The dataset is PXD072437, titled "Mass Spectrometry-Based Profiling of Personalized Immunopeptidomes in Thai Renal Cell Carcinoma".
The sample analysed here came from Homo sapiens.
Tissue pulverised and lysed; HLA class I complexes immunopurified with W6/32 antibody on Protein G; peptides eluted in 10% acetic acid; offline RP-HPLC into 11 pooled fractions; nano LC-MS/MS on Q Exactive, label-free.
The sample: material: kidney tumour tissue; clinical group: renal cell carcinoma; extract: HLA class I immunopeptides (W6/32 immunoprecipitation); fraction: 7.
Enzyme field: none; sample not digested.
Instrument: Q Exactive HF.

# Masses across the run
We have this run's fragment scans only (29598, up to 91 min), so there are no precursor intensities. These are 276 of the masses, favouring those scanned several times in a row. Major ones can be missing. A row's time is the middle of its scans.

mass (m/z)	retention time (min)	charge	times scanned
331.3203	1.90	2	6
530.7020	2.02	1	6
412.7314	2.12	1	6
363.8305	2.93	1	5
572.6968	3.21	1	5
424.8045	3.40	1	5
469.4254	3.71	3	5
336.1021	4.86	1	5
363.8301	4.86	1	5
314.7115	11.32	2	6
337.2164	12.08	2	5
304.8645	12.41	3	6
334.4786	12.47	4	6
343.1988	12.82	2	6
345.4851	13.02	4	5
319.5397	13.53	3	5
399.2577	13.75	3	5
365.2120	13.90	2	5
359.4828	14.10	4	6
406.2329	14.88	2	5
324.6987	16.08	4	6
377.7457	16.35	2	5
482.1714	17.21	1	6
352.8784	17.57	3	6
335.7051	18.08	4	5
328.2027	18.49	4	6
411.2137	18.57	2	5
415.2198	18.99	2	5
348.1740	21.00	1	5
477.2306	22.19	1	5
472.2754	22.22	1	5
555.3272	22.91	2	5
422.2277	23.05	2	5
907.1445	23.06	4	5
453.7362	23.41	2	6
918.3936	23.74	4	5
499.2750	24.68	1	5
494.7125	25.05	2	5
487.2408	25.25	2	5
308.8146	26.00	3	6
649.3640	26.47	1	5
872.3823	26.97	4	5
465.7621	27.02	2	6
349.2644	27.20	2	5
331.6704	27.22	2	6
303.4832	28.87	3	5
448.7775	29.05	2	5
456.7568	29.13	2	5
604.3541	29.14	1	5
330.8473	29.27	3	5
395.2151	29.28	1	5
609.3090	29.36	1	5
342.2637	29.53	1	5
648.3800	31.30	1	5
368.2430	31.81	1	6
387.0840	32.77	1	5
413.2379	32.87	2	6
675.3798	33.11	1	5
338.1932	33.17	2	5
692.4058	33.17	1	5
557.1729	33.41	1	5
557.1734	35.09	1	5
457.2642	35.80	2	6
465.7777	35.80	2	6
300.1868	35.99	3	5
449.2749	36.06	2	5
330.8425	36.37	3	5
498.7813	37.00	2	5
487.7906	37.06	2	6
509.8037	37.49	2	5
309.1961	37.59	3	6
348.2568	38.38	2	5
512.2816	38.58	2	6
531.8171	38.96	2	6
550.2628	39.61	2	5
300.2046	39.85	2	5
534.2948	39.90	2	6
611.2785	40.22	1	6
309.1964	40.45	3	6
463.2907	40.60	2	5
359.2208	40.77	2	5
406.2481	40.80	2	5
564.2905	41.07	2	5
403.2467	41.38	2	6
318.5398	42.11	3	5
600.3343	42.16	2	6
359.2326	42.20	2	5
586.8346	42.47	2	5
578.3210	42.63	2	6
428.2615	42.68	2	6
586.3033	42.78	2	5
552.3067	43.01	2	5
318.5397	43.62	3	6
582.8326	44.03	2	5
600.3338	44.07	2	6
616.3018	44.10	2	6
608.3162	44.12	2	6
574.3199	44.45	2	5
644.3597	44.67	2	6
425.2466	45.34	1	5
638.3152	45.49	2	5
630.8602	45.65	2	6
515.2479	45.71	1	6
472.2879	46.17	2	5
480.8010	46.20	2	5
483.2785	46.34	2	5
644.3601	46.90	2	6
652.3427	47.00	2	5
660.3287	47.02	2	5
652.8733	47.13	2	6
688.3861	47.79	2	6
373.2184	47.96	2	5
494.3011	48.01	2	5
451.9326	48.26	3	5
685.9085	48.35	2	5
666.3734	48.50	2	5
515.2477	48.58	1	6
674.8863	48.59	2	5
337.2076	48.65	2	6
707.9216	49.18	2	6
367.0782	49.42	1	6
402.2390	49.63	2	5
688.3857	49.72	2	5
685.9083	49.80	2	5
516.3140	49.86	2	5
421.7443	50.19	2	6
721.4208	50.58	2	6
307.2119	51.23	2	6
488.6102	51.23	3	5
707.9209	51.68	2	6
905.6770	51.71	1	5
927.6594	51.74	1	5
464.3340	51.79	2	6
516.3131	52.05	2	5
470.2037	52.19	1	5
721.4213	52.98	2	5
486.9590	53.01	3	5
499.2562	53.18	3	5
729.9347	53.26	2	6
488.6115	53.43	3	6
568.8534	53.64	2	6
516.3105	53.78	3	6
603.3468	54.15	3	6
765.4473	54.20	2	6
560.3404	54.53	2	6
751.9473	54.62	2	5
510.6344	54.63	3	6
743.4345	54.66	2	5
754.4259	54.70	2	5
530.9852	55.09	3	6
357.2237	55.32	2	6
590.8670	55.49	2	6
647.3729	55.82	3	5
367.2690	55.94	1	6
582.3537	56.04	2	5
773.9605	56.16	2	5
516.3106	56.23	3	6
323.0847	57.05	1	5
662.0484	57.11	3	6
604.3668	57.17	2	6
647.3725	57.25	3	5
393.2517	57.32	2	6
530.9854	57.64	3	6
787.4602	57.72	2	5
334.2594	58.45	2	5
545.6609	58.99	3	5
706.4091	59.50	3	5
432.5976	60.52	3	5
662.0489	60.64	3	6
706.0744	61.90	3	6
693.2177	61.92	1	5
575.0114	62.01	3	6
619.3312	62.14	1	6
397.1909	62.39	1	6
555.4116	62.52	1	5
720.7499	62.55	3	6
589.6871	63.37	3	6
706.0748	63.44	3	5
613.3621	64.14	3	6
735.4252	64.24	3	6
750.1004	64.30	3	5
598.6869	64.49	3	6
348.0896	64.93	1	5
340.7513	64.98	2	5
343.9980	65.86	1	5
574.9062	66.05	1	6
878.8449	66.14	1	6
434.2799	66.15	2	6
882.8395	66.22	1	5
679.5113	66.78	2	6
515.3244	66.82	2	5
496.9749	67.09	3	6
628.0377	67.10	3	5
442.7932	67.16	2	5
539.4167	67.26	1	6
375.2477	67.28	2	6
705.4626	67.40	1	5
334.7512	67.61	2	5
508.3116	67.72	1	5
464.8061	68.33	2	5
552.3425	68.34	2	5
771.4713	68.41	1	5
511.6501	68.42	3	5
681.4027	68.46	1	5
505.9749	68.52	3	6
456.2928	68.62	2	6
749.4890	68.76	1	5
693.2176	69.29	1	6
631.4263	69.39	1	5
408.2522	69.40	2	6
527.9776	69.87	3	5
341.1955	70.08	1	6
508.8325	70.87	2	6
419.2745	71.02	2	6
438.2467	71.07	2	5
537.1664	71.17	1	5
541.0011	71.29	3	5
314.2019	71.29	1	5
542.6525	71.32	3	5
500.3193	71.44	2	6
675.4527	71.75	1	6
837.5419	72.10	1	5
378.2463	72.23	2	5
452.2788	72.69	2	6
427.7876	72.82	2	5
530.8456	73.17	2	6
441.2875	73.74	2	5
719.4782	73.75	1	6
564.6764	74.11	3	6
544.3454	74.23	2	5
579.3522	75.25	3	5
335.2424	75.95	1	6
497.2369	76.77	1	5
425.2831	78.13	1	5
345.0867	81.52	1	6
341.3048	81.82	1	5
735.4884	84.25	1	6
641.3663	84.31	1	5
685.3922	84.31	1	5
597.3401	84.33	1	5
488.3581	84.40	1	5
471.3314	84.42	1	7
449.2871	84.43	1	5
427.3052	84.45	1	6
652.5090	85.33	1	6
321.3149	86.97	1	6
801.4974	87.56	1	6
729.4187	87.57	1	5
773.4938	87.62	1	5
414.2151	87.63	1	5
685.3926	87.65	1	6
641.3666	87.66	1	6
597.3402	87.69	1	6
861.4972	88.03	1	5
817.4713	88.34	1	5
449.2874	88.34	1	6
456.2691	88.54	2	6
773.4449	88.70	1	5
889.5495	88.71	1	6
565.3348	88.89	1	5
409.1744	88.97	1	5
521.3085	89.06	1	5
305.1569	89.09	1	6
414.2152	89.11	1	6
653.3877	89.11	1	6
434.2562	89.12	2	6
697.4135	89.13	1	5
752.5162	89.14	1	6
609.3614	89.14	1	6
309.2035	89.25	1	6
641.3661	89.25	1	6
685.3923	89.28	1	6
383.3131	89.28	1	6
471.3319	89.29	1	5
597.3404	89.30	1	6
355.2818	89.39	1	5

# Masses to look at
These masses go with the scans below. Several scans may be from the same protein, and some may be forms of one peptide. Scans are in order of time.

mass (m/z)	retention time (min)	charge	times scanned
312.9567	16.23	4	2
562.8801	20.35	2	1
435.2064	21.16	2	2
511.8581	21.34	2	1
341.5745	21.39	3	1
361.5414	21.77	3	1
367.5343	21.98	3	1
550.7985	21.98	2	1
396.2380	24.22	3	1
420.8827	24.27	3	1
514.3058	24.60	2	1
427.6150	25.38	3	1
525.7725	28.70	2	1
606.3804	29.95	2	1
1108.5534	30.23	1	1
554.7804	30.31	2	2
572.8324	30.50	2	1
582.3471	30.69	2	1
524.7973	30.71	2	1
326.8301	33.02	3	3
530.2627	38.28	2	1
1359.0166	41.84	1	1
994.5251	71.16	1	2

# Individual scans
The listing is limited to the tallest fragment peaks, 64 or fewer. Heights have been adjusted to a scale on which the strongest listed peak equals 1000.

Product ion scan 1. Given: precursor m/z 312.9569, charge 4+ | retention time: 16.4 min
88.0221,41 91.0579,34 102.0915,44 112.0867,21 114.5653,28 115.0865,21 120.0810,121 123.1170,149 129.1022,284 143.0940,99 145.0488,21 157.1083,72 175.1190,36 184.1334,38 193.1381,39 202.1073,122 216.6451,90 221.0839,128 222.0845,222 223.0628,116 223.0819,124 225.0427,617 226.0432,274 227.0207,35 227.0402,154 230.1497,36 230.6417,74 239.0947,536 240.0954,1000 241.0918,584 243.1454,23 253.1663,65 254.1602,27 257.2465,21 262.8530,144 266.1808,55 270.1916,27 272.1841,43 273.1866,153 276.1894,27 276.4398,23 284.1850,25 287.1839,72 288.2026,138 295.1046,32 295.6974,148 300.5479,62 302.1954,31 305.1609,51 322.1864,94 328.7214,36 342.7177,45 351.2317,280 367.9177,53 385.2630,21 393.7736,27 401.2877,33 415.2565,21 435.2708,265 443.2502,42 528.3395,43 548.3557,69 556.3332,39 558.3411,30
First choice: RRFLKLLRF, probability 99%
Protein: NADH dehydrogenase [ubiquinone] 1 beta subcomplex subunit 5, mitochondrial (NDUFB5, O43674)
What each peak is: 351.2317 b5++ | 435.2708 y3 | 120.0810 imm. F | 322.1864 y2 | 230.6417 b3++ | 157.1083 b2++ | 287.1839 b4++ | 548.3557 y4 | 305.1609 y2-NH3 | 342.7177 b5-NH3++ | 272.1841 b6+++ | 443.2502 b3-NH3 | 556.3332 b4-NH3 | 112.0867 imm. R-NH3

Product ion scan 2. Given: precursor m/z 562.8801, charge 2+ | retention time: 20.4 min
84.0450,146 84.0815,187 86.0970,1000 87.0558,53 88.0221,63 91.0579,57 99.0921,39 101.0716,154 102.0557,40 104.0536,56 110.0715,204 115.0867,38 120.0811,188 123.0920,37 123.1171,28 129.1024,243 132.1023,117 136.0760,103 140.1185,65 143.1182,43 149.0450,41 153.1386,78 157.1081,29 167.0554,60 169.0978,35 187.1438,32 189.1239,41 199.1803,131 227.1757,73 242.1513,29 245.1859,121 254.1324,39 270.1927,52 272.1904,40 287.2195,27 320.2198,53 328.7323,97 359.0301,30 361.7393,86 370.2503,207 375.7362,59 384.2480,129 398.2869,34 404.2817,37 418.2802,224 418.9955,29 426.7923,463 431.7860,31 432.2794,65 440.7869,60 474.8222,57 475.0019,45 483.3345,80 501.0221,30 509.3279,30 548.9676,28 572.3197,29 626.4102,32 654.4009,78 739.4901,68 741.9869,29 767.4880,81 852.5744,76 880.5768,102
First choice: RIKQQLLLI, probability 95%
Protein: Conserved oligomeric Golgi complex subunit 7 (COG7, P83436)
What each peak is: 86.0970 imm. L/I | 84.0815 imm. K-NH3 | 101.0716 imm. Q | 84.0450 imm. Q-NH3 | 384.2480 b6++ | 245.1859 y2 | 132.1023 y1 | 880.5768 b7 | 767.4880 b6 | 654.4009 b5 | 852.5744 a7 | 227.1757 y2-H2O | 739.4901 a6 | 432.2794 b7-NH3++ | 440.7869 b7++ | 375.7362 b6-NH3++ | 270.1927 b2 | 398.2869 b3 | 626.4102 a5 | 431.7860 b7-H2O++

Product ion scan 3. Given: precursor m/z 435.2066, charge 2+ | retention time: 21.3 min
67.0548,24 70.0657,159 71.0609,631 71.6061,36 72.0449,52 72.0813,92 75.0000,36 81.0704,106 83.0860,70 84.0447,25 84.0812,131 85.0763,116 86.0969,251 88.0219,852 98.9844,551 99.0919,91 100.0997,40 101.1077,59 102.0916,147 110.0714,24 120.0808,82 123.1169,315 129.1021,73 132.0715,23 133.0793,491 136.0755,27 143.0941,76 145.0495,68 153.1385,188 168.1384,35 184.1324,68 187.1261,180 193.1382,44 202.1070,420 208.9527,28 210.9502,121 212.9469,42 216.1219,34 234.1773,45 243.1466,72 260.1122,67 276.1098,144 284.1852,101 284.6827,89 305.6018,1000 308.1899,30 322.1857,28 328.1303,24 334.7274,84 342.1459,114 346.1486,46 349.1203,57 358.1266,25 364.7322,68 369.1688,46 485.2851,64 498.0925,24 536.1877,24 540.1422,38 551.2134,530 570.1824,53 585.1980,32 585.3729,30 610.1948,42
First choice: unassigned

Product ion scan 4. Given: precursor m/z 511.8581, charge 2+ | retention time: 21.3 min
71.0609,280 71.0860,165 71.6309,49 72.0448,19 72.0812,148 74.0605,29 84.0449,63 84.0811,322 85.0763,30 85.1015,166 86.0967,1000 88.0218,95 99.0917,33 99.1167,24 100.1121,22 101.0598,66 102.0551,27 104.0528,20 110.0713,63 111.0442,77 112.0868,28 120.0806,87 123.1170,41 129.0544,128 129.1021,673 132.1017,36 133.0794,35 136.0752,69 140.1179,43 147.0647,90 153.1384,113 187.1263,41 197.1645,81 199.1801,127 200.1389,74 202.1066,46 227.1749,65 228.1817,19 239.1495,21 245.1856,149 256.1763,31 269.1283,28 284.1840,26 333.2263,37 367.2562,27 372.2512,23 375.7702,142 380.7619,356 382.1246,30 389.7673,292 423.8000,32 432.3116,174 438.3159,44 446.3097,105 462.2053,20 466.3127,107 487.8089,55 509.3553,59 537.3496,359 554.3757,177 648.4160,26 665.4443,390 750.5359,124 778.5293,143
First choice: RVPIAKILL, probability 98%
Protein: Ubiquitin-protein ligase E3C (UBE3C, Q15386)
What each peak is: 86.0967 imm. L/I | 665.4443 b6 | 537.3496 b5 | 380.7619 b7-H2O++ | 84.0811 imm. K-NH3 | 389.7673 b7++ | 245.1856 y2 | 72.0812 imm. V | 778.5293 b7 | 750.5359 a7 | 466.3127 b4 | 446.3097 b8++ | 200.1389 int AK | 227.1749 y2-H2O | 509.3553 a5 | 438.3159 a4 | 333.2263 b6++ | 132.1017 y1 | 256.1763 b2 | 112.0868 imm. R-NH3 | 648.4160 b6-NH3 | 239.1495 b2-NH3 | 228.1817 a2

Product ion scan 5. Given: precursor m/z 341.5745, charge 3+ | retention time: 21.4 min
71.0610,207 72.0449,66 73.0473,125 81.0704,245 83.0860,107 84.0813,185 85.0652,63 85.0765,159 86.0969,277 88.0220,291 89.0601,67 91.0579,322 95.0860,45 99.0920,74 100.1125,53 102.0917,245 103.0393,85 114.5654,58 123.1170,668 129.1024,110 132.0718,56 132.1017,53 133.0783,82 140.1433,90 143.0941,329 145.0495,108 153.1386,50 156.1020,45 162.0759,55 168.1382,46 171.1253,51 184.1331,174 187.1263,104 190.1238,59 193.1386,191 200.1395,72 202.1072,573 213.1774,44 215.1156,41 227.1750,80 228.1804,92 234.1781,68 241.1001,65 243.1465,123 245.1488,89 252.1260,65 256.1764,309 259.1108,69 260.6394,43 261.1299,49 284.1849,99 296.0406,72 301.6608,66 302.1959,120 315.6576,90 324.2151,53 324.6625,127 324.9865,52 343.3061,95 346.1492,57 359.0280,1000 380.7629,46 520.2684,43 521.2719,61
First choice: RVPIAKILL, probability 70% or something else, probability 30%
Protein: Ubiquitin-protein ligase E3C (UBE3C, Q15386), if the peptide is right
What each peak is: 256.1764 b2 | 86.0969 imm. L/I | 84.0813 imm. K-NH3 | 228.1804 a2 | 227.1750 y2-H2O | 132.1017 y1 | 324.2151 b6-H2O++ | 380.7629 b7-H2O++

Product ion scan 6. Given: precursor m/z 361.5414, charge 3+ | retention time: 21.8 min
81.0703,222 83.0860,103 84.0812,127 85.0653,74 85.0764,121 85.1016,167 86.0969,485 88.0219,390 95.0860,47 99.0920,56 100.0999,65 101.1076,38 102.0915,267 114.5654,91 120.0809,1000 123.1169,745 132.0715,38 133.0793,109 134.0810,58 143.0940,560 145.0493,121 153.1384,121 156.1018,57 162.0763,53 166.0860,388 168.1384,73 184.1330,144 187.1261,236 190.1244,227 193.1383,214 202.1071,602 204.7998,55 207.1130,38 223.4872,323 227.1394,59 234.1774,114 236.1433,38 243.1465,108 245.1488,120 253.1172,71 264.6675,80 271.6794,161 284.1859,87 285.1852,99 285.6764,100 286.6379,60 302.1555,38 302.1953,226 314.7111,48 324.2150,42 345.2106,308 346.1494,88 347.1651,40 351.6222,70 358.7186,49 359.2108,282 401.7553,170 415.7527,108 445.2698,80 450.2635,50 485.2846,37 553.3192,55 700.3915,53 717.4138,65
First choice: RRSAVFLSF, probability 99%
Protein: Lethal(3)malignant brain tumor-like protein 3 (L3MBTL3, Q96JM7)
What each peak is: 120.0809 imm. F | 86.0969 imm. L/I | 166.0860 y1 | 359.2108 b6++ | 415.7527 b7++ | 285.6764 b5++ | 253.1172 y2 | 717.4138 b6 | 227.1394 b4-H2O++ | 553.3192 b5-NH3 | 700.3915 b6-NH3 | 450.2635 b8-H2O++ | 236.1433 b4++

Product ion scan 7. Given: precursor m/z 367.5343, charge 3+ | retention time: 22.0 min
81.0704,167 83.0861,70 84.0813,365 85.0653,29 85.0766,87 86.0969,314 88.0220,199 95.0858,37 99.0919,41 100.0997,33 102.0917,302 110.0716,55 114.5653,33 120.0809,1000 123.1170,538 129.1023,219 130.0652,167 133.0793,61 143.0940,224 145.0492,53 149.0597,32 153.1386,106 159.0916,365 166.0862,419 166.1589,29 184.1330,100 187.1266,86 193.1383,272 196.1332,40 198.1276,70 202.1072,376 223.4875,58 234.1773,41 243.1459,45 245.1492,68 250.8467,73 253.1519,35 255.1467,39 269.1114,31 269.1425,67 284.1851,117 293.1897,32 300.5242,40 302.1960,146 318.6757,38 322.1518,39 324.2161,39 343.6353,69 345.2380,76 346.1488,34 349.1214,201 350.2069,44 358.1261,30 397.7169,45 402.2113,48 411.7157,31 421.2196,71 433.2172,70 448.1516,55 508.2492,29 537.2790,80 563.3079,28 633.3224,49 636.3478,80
First choice: KSPSHVWIF, probability 90%
Protein: Protein furry homolog (FRY, Q5TBA9)
What each peak is: 120.0809 imm. F | 166.0862 y1 | 84.0813 imm. K-NH3 | 159.0916 imm. W | 86.0969 imm. L/I | 636.3478 b6 | 537.2790 b5 | 421.2196 int PSHV | 269.1425 b5++ | 110.0716 imm. H | 322.1518 int PSH | 318.6757 b6++ | 411.7157 b7++

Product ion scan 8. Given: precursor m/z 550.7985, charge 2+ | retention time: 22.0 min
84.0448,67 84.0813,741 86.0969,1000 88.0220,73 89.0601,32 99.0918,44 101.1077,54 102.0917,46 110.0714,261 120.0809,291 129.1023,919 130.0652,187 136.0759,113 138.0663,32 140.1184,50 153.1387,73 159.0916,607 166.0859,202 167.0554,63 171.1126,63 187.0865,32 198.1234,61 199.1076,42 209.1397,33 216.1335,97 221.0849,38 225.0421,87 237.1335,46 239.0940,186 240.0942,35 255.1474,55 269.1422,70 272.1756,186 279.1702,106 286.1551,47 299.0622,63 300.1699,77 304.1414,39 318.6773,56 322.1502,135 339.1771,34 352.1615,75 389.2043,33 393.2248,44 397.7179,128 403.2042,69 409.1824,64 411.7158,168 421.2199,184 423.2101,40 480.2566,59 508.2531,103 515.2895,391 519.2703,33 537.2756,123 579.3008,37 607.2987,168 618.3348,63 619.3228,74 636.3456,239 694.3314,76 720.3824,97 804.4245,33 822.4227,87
Same neutral mass as scan 7, at another charge and at about the same time. Recurring here: that scan's b5, b5++, b6, b6++, b7++ and y1.
First choice: KSPSHVWIF, probability 95%
Protein: Protein furry homolog (FRY, Q5TBA9)
What each peak is: 86.0969 imm. L/I | 84.0813 imm. K-NH3 | 159.0916 imm. W | 120.0809 imm. F | 110.0714 imm. H | 636.3456 b6 | 166.0859 y1 | 272.1756 int WI-CO | 421.2199 int PSHV | 411.7158 b7++ | 607.2987 int PSHVW | 322.1502 int PSH | 537.2756 b5 | 279.1702 y2 | 216.1335 b2 | 720.3824 int PSHVWI | 822.4227 b7 | 300.1699 int WI | 619.3228 b6-NH3 | 269.1422 b5++ | 403.2042 b7-NH3++ | 409.1824 int SPSH | 618.3348 b6-H2O | 198.1234 b2-H2O | 318.6773 b6++ | 101.1077 a1 | 286.1551 int VW | 237.1335 int HV | 199.1076 b2-NH3 | 423.2101 int HVW | 304.1414 int PSH-H2O | 519.2703 b5-H2O | 209.1397 int HV-CO

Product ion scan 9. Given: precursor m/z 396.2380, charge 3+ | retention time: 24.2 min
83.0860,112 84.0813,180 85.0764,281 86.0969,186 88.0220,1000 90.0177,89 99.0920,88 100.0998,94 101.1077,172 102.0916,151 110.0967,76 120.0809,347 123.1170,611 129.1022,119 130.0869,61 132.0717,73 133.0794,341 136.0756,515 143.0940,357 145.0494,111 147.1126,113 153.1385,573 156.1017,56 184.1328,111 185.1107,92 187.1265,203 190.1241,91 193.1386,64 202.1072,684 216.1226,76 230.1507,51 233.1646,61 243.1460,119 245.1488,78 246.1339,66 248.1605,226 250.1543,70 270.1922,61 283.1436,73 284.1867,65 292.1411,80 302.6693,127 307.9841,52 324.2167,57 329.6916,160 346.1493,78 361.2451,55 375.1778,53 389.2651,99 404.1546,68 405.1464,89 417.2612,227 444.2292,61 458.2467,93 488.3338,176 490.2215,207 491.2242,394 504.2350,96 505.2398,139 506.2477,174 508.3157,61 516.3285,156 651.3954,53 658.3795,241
First choice: RIFVYFITK, probability 99%
Protein: E3 ubiquitin-protein ligase RNF213 (RNF213, Q63HN8)
What each peak is: 136.0756 imm. Y | 120.0809 imm. F | 417.2612 b3 | 248.1605 y2 | 86.0969 imm. L/I | 84.0813 imm. K-NH3 | 488.3338 a4 | 101.1077 imm. K | 516.3285 b4 | 129.1022 y1-H2O | 147.1126 y1 | 389.2651 a3 | 250.1543 b4-NH3++ | 130.0869 y1-NH3 | 270.1922 b2 | 508.3157 y4 | 361.2451 y3 | 230.1507 y2-H2O

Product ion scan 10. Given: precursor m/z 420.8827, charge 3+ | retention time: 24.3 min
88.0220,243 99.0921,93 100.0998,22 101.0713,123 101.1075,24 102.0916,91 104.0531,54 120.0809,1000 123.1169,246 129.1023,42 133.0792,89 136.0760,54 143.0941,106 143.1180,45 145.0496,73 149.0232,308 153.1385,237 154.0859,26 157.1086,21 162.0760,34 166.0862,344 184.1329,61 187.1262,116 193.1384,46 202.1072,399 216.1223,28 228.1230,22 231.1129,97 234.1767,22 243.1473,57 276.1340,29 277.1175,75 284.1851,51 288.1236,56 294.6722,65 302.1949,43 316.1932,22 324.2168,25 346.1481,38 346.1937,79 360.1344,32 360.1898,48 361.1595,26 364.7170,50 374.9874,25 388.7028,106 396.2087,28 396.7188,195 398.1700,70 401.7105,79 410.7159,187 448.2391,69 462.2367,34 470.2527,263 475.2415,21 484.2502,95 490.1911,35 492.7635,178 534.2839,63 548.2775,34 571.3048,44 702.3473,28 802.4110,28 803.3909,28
First choice: RRFQMTFQF, probability 99%
Protein: Nucleolar MIF4G domain-containing protein 1 (NOM1, Q5C9Z4)
What each peak is: 120.0809 imm. F | 166.0862 y1 | 410.7159 b6++ | 101.0713 imm. Q | 484.2502 b7++ | 401.7105 b6-H2O++ | 277.1175 y2-NH3 | 294.6722 b4++ | 104.0531 imm. M | 360.1898 b5++ | 571.3048 b4-NH3 | 548.2775 b8++ | 276.1340 y2-H2O | 803.3909 b6-NH3 | 802.4110 b6-H2O | 702.3473 b5-NH3 | 475.2415 b7-H2O++ | 157.1086 b2++

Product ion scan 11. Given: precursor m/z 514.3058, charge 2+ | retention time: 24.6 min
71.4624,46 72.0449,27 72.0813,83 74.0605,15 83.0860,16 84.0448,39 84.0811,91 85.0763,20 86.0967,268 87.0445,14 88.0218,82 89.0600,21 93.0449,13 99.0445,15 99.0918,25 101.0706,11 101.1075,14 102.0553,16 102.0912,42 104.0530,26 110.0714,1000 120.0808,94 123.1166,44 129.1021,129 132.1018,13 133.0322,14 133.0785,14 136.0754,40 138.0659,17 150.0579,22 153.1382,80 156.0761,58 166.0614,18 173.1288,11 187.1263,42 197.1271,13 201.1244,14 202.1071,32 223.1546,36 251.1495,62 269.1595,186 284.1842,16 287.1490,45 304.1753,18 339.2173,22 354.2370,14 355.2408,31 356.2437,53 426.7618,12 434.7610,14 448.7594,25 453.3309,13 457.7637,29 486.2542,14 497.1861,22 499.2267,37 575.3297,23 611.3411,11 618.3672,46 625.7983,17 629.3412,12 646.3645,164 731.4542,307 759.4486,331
First choice: FRLSAALHL, probability 95%
Protein: Golgi apparatus protein 1 (GLG1, Q92896)
What each peak is: 110.0714 imm. H | 759.4486 b7 | 731.4542 a7 | 86.0967 imm. L/I | 269.1595 y2 | 646.3645 b6 | 120.0808 imm. F | 251.1495 y2-H2O | 618.3672 a6 | 287.1490 b2-NH3 | 448.7594 b8++ | 575.3297 b5 | 304.1753 b2 | 201.1244 int LS | 132.1018 y1 | 629.3412 b6-NH3 | 173.1288 int LS-CO | 611.3411 y6

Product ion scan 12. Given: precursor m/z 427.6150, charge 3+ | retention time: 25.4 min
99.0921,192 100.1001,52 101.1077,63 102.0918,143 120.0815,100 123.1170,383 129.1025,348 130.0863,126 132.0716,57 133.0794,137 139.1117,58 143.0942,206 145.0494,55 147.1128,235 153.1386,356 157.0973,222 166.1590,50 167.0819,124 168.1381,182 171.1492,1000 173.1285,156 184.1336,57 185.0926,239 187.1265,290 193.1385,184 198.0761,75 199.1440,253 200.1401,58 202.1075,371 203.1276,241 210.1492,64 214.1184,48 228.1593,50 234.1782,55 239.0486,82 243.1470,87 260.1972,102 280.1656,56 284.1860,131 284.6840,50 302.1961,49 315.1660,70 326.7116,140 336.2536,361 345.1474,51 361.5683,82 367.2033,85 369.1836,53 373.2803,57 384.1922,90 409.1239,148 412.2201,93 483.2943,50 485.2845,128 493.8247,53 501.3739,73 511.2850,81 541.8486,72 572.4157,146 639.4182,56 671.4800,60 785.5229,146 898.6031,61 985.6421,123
First choice: VVPSLNVAKLLK, probability 99%
Protein: Exocyst complex component 3 (EXOC3, O60645)
What each peak is: 171.1492 a2 | 129.1025 y1-H2O | 199.1440 b2 | 147.1128 y1 | 572.4157 y5 | 785.5229 y7 | 130.0863 y1-NH3 | 985.6421 y9 | 260.1972 y2 | 412.2201 int PSLN | 361.5683 y10+++ | 511.2850 int PSLNV | 501.3739 y4 | 541.8486 y10++ | 315.1660 int SLN | 101.1077 imm. K | 898.6031 y8 | 671.4800 y6 | 373.2803 y3

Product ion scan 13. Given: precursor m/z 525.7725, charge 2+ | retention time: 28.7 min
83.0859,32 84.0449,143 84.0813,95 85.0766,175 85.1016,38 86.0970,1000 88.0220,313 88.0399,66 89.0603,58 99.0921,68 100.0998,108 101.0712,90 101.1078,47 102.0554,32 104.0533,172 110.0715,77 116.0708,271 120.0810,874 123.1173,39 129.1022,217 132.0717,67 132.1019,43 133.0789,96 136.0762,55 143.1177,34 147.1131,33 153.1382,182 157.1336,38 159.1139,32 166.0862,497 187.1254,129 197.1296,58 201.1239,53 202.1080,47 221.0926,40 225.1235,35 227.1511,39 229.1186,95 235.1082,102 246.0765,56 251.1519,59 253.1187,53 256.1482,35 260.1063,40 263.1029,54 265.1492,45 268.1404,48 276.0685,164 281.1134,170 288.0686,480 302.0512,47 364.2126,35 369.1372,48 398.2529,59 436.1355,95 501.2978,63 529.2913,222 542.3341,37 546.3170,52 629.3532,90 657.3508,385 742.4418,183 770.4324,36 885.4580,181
First choice: GRALMQLDF, probability 98%
Protein: Syndetin (VPS50, Q96JG6)
What each peak is: 86.0970 imm. L/I | 120.0810 imm. F | 166.0862 y1 | 657.3508 b6 | 529.2913 b5 | 742.4418 a7 | 885.4580 b8 | 104.0533 imm. M | 281.1134 y2 | 84.0449 imm. Q-NH3 | 229.1186 int LD | 101.0712 imm. Q | 629.3532 a6 | 88.0399 imm. D | 501.2978 a5 | 398.2529 b4 | 263.1029 y2-H2O | 201.1239 int LD-CO | 268.1404 b3-NH3 | 265.1492 b5++ | 260.1063 int MQ | 770.4324 b7

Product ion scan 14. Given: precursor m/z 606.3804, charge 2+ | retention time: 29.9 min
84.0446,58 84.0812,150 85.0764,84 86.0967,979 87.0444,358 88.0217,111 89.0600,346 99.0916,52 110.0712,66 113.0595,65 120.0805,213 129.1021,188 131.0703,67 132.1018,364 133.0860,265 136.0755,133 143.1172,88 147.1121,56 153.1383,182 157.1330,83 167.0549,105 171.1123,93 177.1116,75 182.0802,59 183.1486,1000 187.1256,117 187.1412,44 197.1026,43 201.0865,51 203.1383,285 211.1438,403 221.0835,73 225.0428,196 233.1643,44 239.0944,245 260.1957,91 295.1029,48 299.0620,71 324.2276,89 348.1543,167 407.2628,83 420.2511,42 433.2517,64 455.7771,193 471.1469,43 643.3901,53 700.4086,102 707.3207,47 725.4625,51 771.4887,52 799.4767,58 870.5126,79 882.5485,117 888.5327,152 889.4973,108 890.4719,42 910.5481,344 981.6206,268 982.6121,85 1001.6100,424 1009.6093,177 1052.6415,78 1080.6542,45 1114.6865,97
First choice: PILYRPVAVAL, probability 99%
Protein: Pyruvate kinase PKM (PKM, P14618)
What each peak is: 183.1486 a2 | 86.0967 imm. L/I | 1001.6100 y9 | 211.1438 b2 | 132.1018 y1 | 910.5481 b8 | 203.1383 y2 | 981.6206 a9 | 455.7771 b8++ | 1009.6093 b9 | 888.5327 y8 | 136.0755 imm. Y | 882.5485 a8 | 1114.6865 y10 | 171.1123 int VA | 324.2276 b3 | 143.1172 int VA-CO | 433.2517 int LYR | 643.3901 b5 | 725.4625 y7 | 1080.6542 b10

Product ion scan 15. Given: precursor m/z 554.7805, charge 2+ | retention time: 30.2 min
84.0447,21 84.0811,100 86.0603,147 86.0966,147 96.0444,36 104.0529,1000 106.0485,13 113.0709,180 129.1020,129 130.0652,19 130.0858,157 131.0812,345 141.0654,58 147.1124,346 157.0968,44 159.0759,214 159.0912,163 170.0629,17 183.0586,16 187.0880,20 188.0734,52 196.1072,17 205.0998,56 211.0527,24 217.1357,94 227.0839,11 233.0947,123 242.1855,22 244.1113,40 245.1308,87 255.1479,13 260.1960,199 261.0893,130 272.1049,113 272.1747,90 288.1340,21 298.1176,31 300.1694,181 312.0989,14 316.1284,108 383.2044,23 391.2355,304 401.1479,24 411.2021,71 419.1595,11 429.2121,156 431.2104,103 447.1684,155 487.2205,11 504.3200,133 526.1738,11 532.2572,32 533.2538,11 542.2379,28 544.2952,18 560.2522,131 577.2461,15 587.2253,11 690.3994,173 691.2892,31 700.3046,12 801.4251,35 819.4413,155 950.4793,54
First choice: GTMEWIMIK, probability 99%
Protein: Ubiquinol-cytochrome c reductase complex assembly factor 5 (UQCC5, Q8WVI0)
What each peak is: 104.0529 imm. M | 147.1124 y1 | 131.0812 a2 | 391.2355 y3 | 159.0759 b2 | 260.1960 y2 | 300.1694 int WI | 690.3994 y5 | 159.0912 imm. W | 130.0858 y1-NH3 | 429.2121 int EWI | 447.1684 int MEW | 819.4413 y6 | 86.0966 imm. L/I | 504.3200 y4 | 560.2522 int MEWI | 261.0893 int ME | 129.1020 y1-H2O | 233.0947 int TM | 272.1049 b3-H2O | 316.1284 int EW | 431.2104 int WIM | 84.0811 imm. K-NH3 | 217.1357 int IM-CO | 272.1747 int WI-CO | 245.1308 int IM | 411.2021 int EWI-H2O | 141.0654 b2-H2O | 205.0998 int TM-CO | 950.4793 y7 | 801.4251 y6-H2O | 298.1176 int EW-H2O | 401.1479 b4-H2O | 242.1855 y2-H2O | 288.1340 int EW-CO | 84.0447 imm. E-H2O | 544.2952 int WIMI | 700.3046 b6-H2O | 419.1595 b4 | 587.2253 b5-H2O

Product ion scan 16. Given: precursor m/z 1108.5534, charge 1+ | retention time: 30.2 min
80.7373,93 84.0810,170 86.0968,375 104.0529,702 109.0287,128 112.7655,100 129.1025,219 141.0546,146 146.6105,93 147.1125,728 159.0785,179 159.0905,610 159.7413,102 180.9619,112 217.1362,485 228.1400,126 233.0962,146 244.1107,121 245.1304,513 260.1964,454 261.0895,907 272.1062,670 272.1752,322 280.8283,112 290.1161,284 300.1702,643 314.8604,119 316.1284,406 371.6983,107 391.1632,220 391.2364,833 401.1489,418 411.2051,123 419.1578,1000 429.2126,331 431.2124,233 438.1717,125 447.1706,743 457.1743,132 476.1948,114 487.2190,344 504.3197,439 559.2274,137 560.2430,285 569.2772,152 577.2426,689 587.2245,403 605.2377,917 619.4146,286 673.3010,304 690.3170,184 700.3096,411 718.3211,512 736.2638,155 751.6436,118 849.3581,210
The same neutral mass as scan 15, at another charge and at about the same time. Shared peaks include that scan's b2, b4, y1, y2, y3 and y4.
First choice: GTMEWIMIK, probability 99%
Protein: Ubiquinol-cytochrome c reductase complex assembly factor 5 (UQCC5, Q8WVI0)
What each peak is: 419.1578 b4 | 605.2377 b5 | 261.0895 int ME | 391.2364 y3 | 447.1706 int MEW | 147.1125 y1 | 104.0529 imm. M | 577.2426 a5 | 300.1702 int WI | 159.0905 imm. W | 245.1304 int IM | 718.3211 b6 | 217.1362 int IM-CO | 260.1964 y2 | 504.3197 y4 | 401.1489 b4-H2O | 700.3096 b6-H2O | 316.1284 int EW | 587.2245 b5-H2O | 86.0968 imm. L/I | 429.2126 int EWI | 272.1752 int WI-CO | 290.1161 b3 | 431.2124 int WIM | 391.1632 a4 | 129.1025 y1-H2O | 849.3581 b7 | 159.0785 b2 | 84.0810 imm. K-NH3 | 233.0962 int TM

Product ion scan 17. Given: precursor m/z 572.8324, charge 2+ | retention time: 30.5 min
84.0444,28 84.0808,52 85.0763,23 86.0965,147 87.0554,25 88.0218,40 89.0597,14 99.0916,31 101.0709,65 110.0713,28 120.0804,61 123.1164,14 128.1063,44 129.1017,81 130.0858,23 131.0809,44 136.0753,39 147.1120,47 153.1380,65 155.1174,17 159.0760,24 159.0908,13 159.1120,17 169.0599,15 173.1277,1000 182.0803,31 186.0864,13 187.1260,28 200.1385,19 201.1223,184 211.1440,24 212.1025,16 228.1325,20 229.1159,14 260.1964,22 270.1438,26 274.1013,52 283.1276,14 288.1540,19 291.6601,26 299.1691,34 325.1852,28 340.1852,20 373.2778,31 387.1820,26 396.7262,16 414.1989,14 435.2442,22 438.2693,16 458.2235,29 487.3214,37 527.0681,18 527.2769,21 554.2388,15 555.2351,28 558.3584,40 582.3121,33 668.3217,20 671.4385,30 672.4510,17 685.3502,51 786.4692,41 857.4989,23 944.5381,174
First choice: TVSADLANLLK, probability 99%
Protein: Calcineurin-binding protein cabin-1 (CABIN1, Q9Y6J0)
What each peak is: 173.1277 a2 | 201.1223 b2 | 944.5381 y9 | 86.0965 imm. L/I | 129.1017 y1-H2O | 84.0808 imm. K-NH3 | 274.1013 int SAD | 147.1120 y1 | 131.0809 int SA-CO | 786.4692 y7 | 558.3584 y5 | 487.3214 y4 | 299.1691 int LAN | 373.2778 y3 | 671.4385 y6 | 270.1438 b3-H2O | 87.0554 imm. N | 159.0760 int SA | 130.0858 y1-NH3 | 857.4989 y8 | 260.1964 y2 | 228.1325 int NL | 200.1385 int NL-CO | 288.1540 b3 | 229.1159 int DL | 414.1989 int DLAN | 186.0864 int AN

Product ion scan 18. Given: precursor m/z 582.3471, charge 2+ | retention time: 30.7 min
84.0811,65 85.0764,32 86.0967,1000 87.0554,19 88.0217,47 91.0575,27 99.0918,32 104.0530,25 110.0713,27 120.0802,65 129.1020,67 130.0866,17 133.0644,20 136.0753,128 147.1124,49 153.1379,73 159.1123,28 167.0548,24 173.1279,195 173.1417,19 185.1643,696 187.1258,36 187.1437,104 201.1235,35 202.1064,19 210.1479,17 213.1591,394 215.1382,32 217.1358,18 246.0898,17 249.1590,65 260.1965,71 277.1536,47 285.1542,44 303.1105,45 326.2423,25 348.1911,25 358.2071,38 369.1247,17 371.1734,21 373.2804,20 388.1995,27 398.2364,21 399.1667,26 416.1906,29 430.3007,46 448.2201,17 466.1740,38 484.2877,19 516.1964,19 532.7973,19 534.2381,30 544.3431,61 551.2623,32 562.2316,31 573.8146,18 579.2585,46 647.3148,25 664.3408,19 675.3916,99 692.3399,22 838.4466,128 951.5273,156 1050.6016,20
First choice: IVLYMNGILK, probability 99%
Protein: Lymphocyte function-associated antigen 3 (CD58, P19256)
What each peak is: 86.0967 imm. L/I | 185.1643 a2 | 213.1591 b2 | 951.5273 y8 | 838.4466 y7 | 136.0753 imm. Y | 675.3916 y6 | 260.1965 y2 | 129.1020 y1-H2O | 84.0811 imm. K-NH3 | 249.1590 int LY-CO | 544.3431 y5 | 147.1124 y1 | 277.1536 int LY | 430.3007 y4 | 303.1105 int MNG | 285.1542 int NGI | 466.1740 int YMNG | 326.2423 b3 | 104.0530 imm. M | 398.2364 int NGIL | 1050.6016 y9 | 373.2804 y3 | 87.0554 imm. N | 246.0898 int MN | 130.0866 y1-NH3

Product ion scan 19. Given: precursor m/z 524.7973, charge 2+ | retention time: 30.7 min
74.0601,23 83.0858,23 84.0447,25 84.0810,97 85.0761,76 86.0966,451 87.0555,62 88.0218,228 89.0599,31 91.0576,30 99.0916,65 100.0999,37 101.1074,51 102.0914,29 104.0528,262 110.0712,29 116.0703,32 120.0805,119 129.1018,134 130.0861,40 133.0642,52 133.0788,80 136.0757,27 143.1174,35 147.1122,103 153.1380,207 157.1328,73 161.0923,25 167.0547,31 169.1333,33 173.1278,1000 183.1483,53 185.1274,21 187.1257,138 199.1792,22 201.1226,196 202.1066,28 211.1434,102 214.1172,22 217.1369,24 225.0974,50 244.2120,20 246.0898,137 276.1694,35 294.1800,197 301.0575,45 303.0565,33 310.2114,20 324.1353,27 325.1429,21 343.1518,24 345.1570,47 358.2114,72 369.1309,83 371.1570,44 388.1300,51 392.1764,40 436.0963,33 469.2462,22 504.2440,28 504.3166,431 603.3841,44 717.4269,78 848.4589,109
First choice: SLMNVPLFK, probability 99%
Protein: Transcription elongation factor, mitochondrial (TEFM, Q96QE5)
What each peak is: 173.1278 a2 | 86.0966 imm. L/I | 504.3166 y4 | 104.0528 imm. M | 294.1800 y2 | 201.1226 b2 | 246.0898 int MN | 129.1018 y1-H2O | 120.0805 imm. F | 848.4589 y7 | 147.1122 y1 | 211.1434 int PL | 84.0810 imm. K-NH3 | 717.4269 y6 | 358.2114 int PLF | 87.0555 imm. N | 183.1483 int PL-CO | 101.1074 imm. K | 345.1570 int MNV | 603.3841 y5 | 130.0861 y1-NH3 | 276.1694 y2-H2O | 214.1172 int NV | 310.2114 int VPL

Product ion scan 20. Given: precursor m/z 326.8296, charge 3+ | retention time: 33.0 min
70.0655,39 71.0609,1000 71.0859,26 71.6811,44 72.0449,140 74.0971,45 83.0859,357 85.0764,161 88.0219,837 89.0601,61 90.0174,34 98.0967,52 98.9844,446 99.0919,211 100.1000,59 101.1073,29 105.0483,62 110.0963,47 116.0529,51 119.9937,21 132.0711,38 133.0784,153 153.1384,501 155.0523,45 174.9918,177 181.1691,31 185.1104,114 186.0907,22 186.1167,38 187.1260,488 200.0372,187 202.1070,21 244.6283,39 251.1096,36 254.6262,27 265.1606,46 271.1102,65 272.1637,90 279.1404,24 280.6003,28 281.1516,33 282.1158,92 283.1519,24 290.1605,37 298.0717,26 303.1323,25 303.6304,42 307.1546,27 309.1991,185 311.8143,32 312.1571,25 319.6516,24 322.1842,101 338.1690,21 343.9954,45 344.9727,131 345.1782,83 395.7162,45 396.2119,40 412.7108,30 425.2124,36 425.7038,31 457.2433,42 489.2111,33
First choice: none found

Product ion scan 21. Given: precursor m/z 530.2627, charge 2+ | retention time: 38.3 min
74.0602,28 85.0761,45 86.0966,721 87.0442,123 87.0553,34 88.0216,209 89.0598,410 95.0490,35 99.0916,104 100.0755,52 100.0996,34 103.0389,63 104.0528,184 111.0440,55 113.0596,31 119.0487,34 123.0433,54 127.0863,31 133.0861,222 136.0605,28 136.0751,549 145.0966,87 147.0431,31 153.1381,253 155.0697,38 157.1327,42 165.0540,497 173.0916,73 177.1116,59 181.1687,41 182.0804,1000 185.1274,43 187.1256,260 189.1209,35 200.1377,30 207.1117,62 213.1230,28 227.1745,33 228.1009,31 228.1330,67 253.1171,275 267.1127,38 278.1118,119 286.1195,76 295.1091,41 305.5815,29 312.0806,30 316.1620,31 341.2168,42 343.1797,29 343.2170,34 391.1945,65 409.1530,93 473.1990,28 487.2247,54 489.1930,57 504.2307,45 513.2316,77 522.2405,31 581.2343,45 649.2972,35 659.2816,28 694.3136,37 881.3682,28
First choice: ATMYNLLAY, probability 95%
Protein: Interferon-induced protein with tetratricopeptide repeats 3 (IFIT3, O14879)
What each peak is: 182.0804 y1 | 86.0966 imm. L/I | 136.0751 imm. Y | 253.1171 y2 | 104.0528 imm. M | 278.1118 int YN | 409.1530 int MYN | 145.0966 a2 | 286.1195 b3-H2O | 173.0916 b2 | 228.1330 int NL | 391.1945 int YNL | 581.2343 b5 | 185.1274 int LA | 341.2168 int NLL | 157.1327 int LA-CO | 295.1091 int MY | 267.1127 int MY-CO | 694.3136 b6 | 87.0553 imm. N | 227.1745 int LL | 200.1377 int NL-CO | 74.0602 imm. T

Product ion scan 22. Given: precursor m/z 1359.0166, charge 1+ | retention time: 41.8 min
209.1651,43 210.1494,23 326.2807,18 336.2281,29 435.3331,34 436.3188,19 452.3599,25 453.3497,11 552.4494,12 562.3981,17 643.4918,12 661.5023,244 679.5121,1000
First choice: LLLLLLLLLLLP-[Amidated], probability 60% or something else, probability 40%
Protein: Plexin-A1 (PLXNA1, Q9UIW2), if the peptide is right
What each peak is: 679.5121 b6 | 661.5023 b6-H2O | 453.3497 b4

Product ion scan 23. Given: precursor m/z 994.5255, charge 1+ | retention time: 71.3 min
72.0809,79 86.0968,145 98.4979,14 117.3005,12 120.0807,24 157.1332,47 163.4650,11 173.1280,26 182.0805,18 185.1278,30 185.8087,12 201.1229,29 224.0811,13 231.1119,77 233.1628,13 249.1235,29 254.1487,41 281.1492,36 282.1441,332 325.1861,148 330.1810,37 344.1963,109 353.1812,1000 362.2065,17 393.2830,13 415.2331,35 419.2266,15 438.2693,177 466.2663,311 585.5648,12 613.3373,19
First choice: [Gln->pyro-Glu]-QAVAIFTVY, probability 99%
Protein: Protein unc-93 homolog B1 (UNC93B1, Q9H1C4)
What each peak is: 353.1812 b4 | 282.1441 b3 | 466.2663 b5 | 438.2693 a5 | 325.1861 a4 | 86.0968 imm. L/I | 344.1963 int IFT-H2O | 72.0809 imm. V | 231.1119 int FT-H2O | 157.1332 int AI-CO | 254.1487 a3 | 281.1492 y2 | 185.1278 int AI | 249.1235 int FT | 201.1229 int TV | 173.1280 int TV-CO | 120.0807 imm. F | 613.3373 b6 | 182.0805 y1 | 362.2065 int IFT

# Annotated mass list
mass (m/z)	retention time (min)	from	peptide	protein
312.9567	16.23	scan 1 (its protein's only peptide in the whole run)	RRFLKLLRF	NDUFB5 (rests on one peptide)
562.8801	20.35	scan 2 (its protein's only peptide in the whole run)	RIKQQLLLI	COG7 (rests on one peptide)
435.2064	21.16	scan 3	unlabelled	-
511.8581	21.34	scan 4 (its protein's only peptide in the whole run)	RVPIAKILL	UBE3C (rests on one peptide)
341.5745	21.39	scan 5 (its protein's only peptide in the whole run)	RVPIAKILL (uncertain)	UBE3C, if the peptide is right (rests on one peptide)
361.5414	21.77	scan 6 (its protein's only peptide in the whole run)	RRSAVFLSF	L3MBTL3 (rests on one peptide)
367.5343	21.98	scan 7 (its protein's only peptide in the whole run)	KSPSHVWIF	FRY (rests on one peptide)
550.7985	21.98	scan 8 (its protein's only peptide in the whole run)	KSPSHVWIF	FRY (rests on one peptide)
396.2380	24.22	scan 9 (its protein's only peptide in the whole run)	RIFVYFITK	RNF213 (rests on one peptide)
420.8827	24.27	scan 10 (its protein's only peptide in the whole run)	RRFQMTFQF	NOM1 (rests on one peptide)
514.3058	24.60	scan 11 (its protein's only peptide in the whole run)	FRLSAALHL	GLG1 (rests on one peptide)
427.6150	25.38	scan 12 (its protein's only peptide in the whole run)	VVPSLNVAKLLK	EXOC3 (rests on one peptide)
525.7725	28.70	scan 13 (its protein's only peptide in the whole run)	GRALMQLDF	VPS50 (rests on one peptide)
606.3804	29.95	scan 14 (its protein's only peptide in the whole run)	PILYRPVAVAL	PKM (rests on one peptide)
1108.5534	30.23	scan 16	GTMEWIMIK	UQCC5
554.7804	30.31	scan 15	GTMEWIMIK	UQCC5
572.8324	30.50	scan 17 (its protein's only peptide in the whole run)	TVSADLANLLK	CABIN1 (rests on one peptide)
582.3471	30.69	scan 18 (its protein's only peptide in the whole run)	IVLYMNGILK	CD58 (rests on one peptide)
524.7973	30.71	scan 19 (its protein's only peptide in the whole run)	SLMNVPLFK	TEFM (rests on one peptide)
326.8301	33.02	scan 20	unlabelled	-
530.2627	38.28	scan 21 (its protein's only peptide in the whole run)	ATMYNLLAY	IFIT3 (rests on one peptide)
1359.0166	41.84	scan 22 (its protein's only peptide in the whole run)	LLLLLLLLLLLP-[Amidated] (uncertain)	PLXNA1, if the peptide is right (rests on one peptide)
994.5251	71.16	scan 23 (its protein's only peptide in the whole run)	[Gln->pyro-Glu]-QAVAIFTVY	UNC93B1 (rests on one peptide)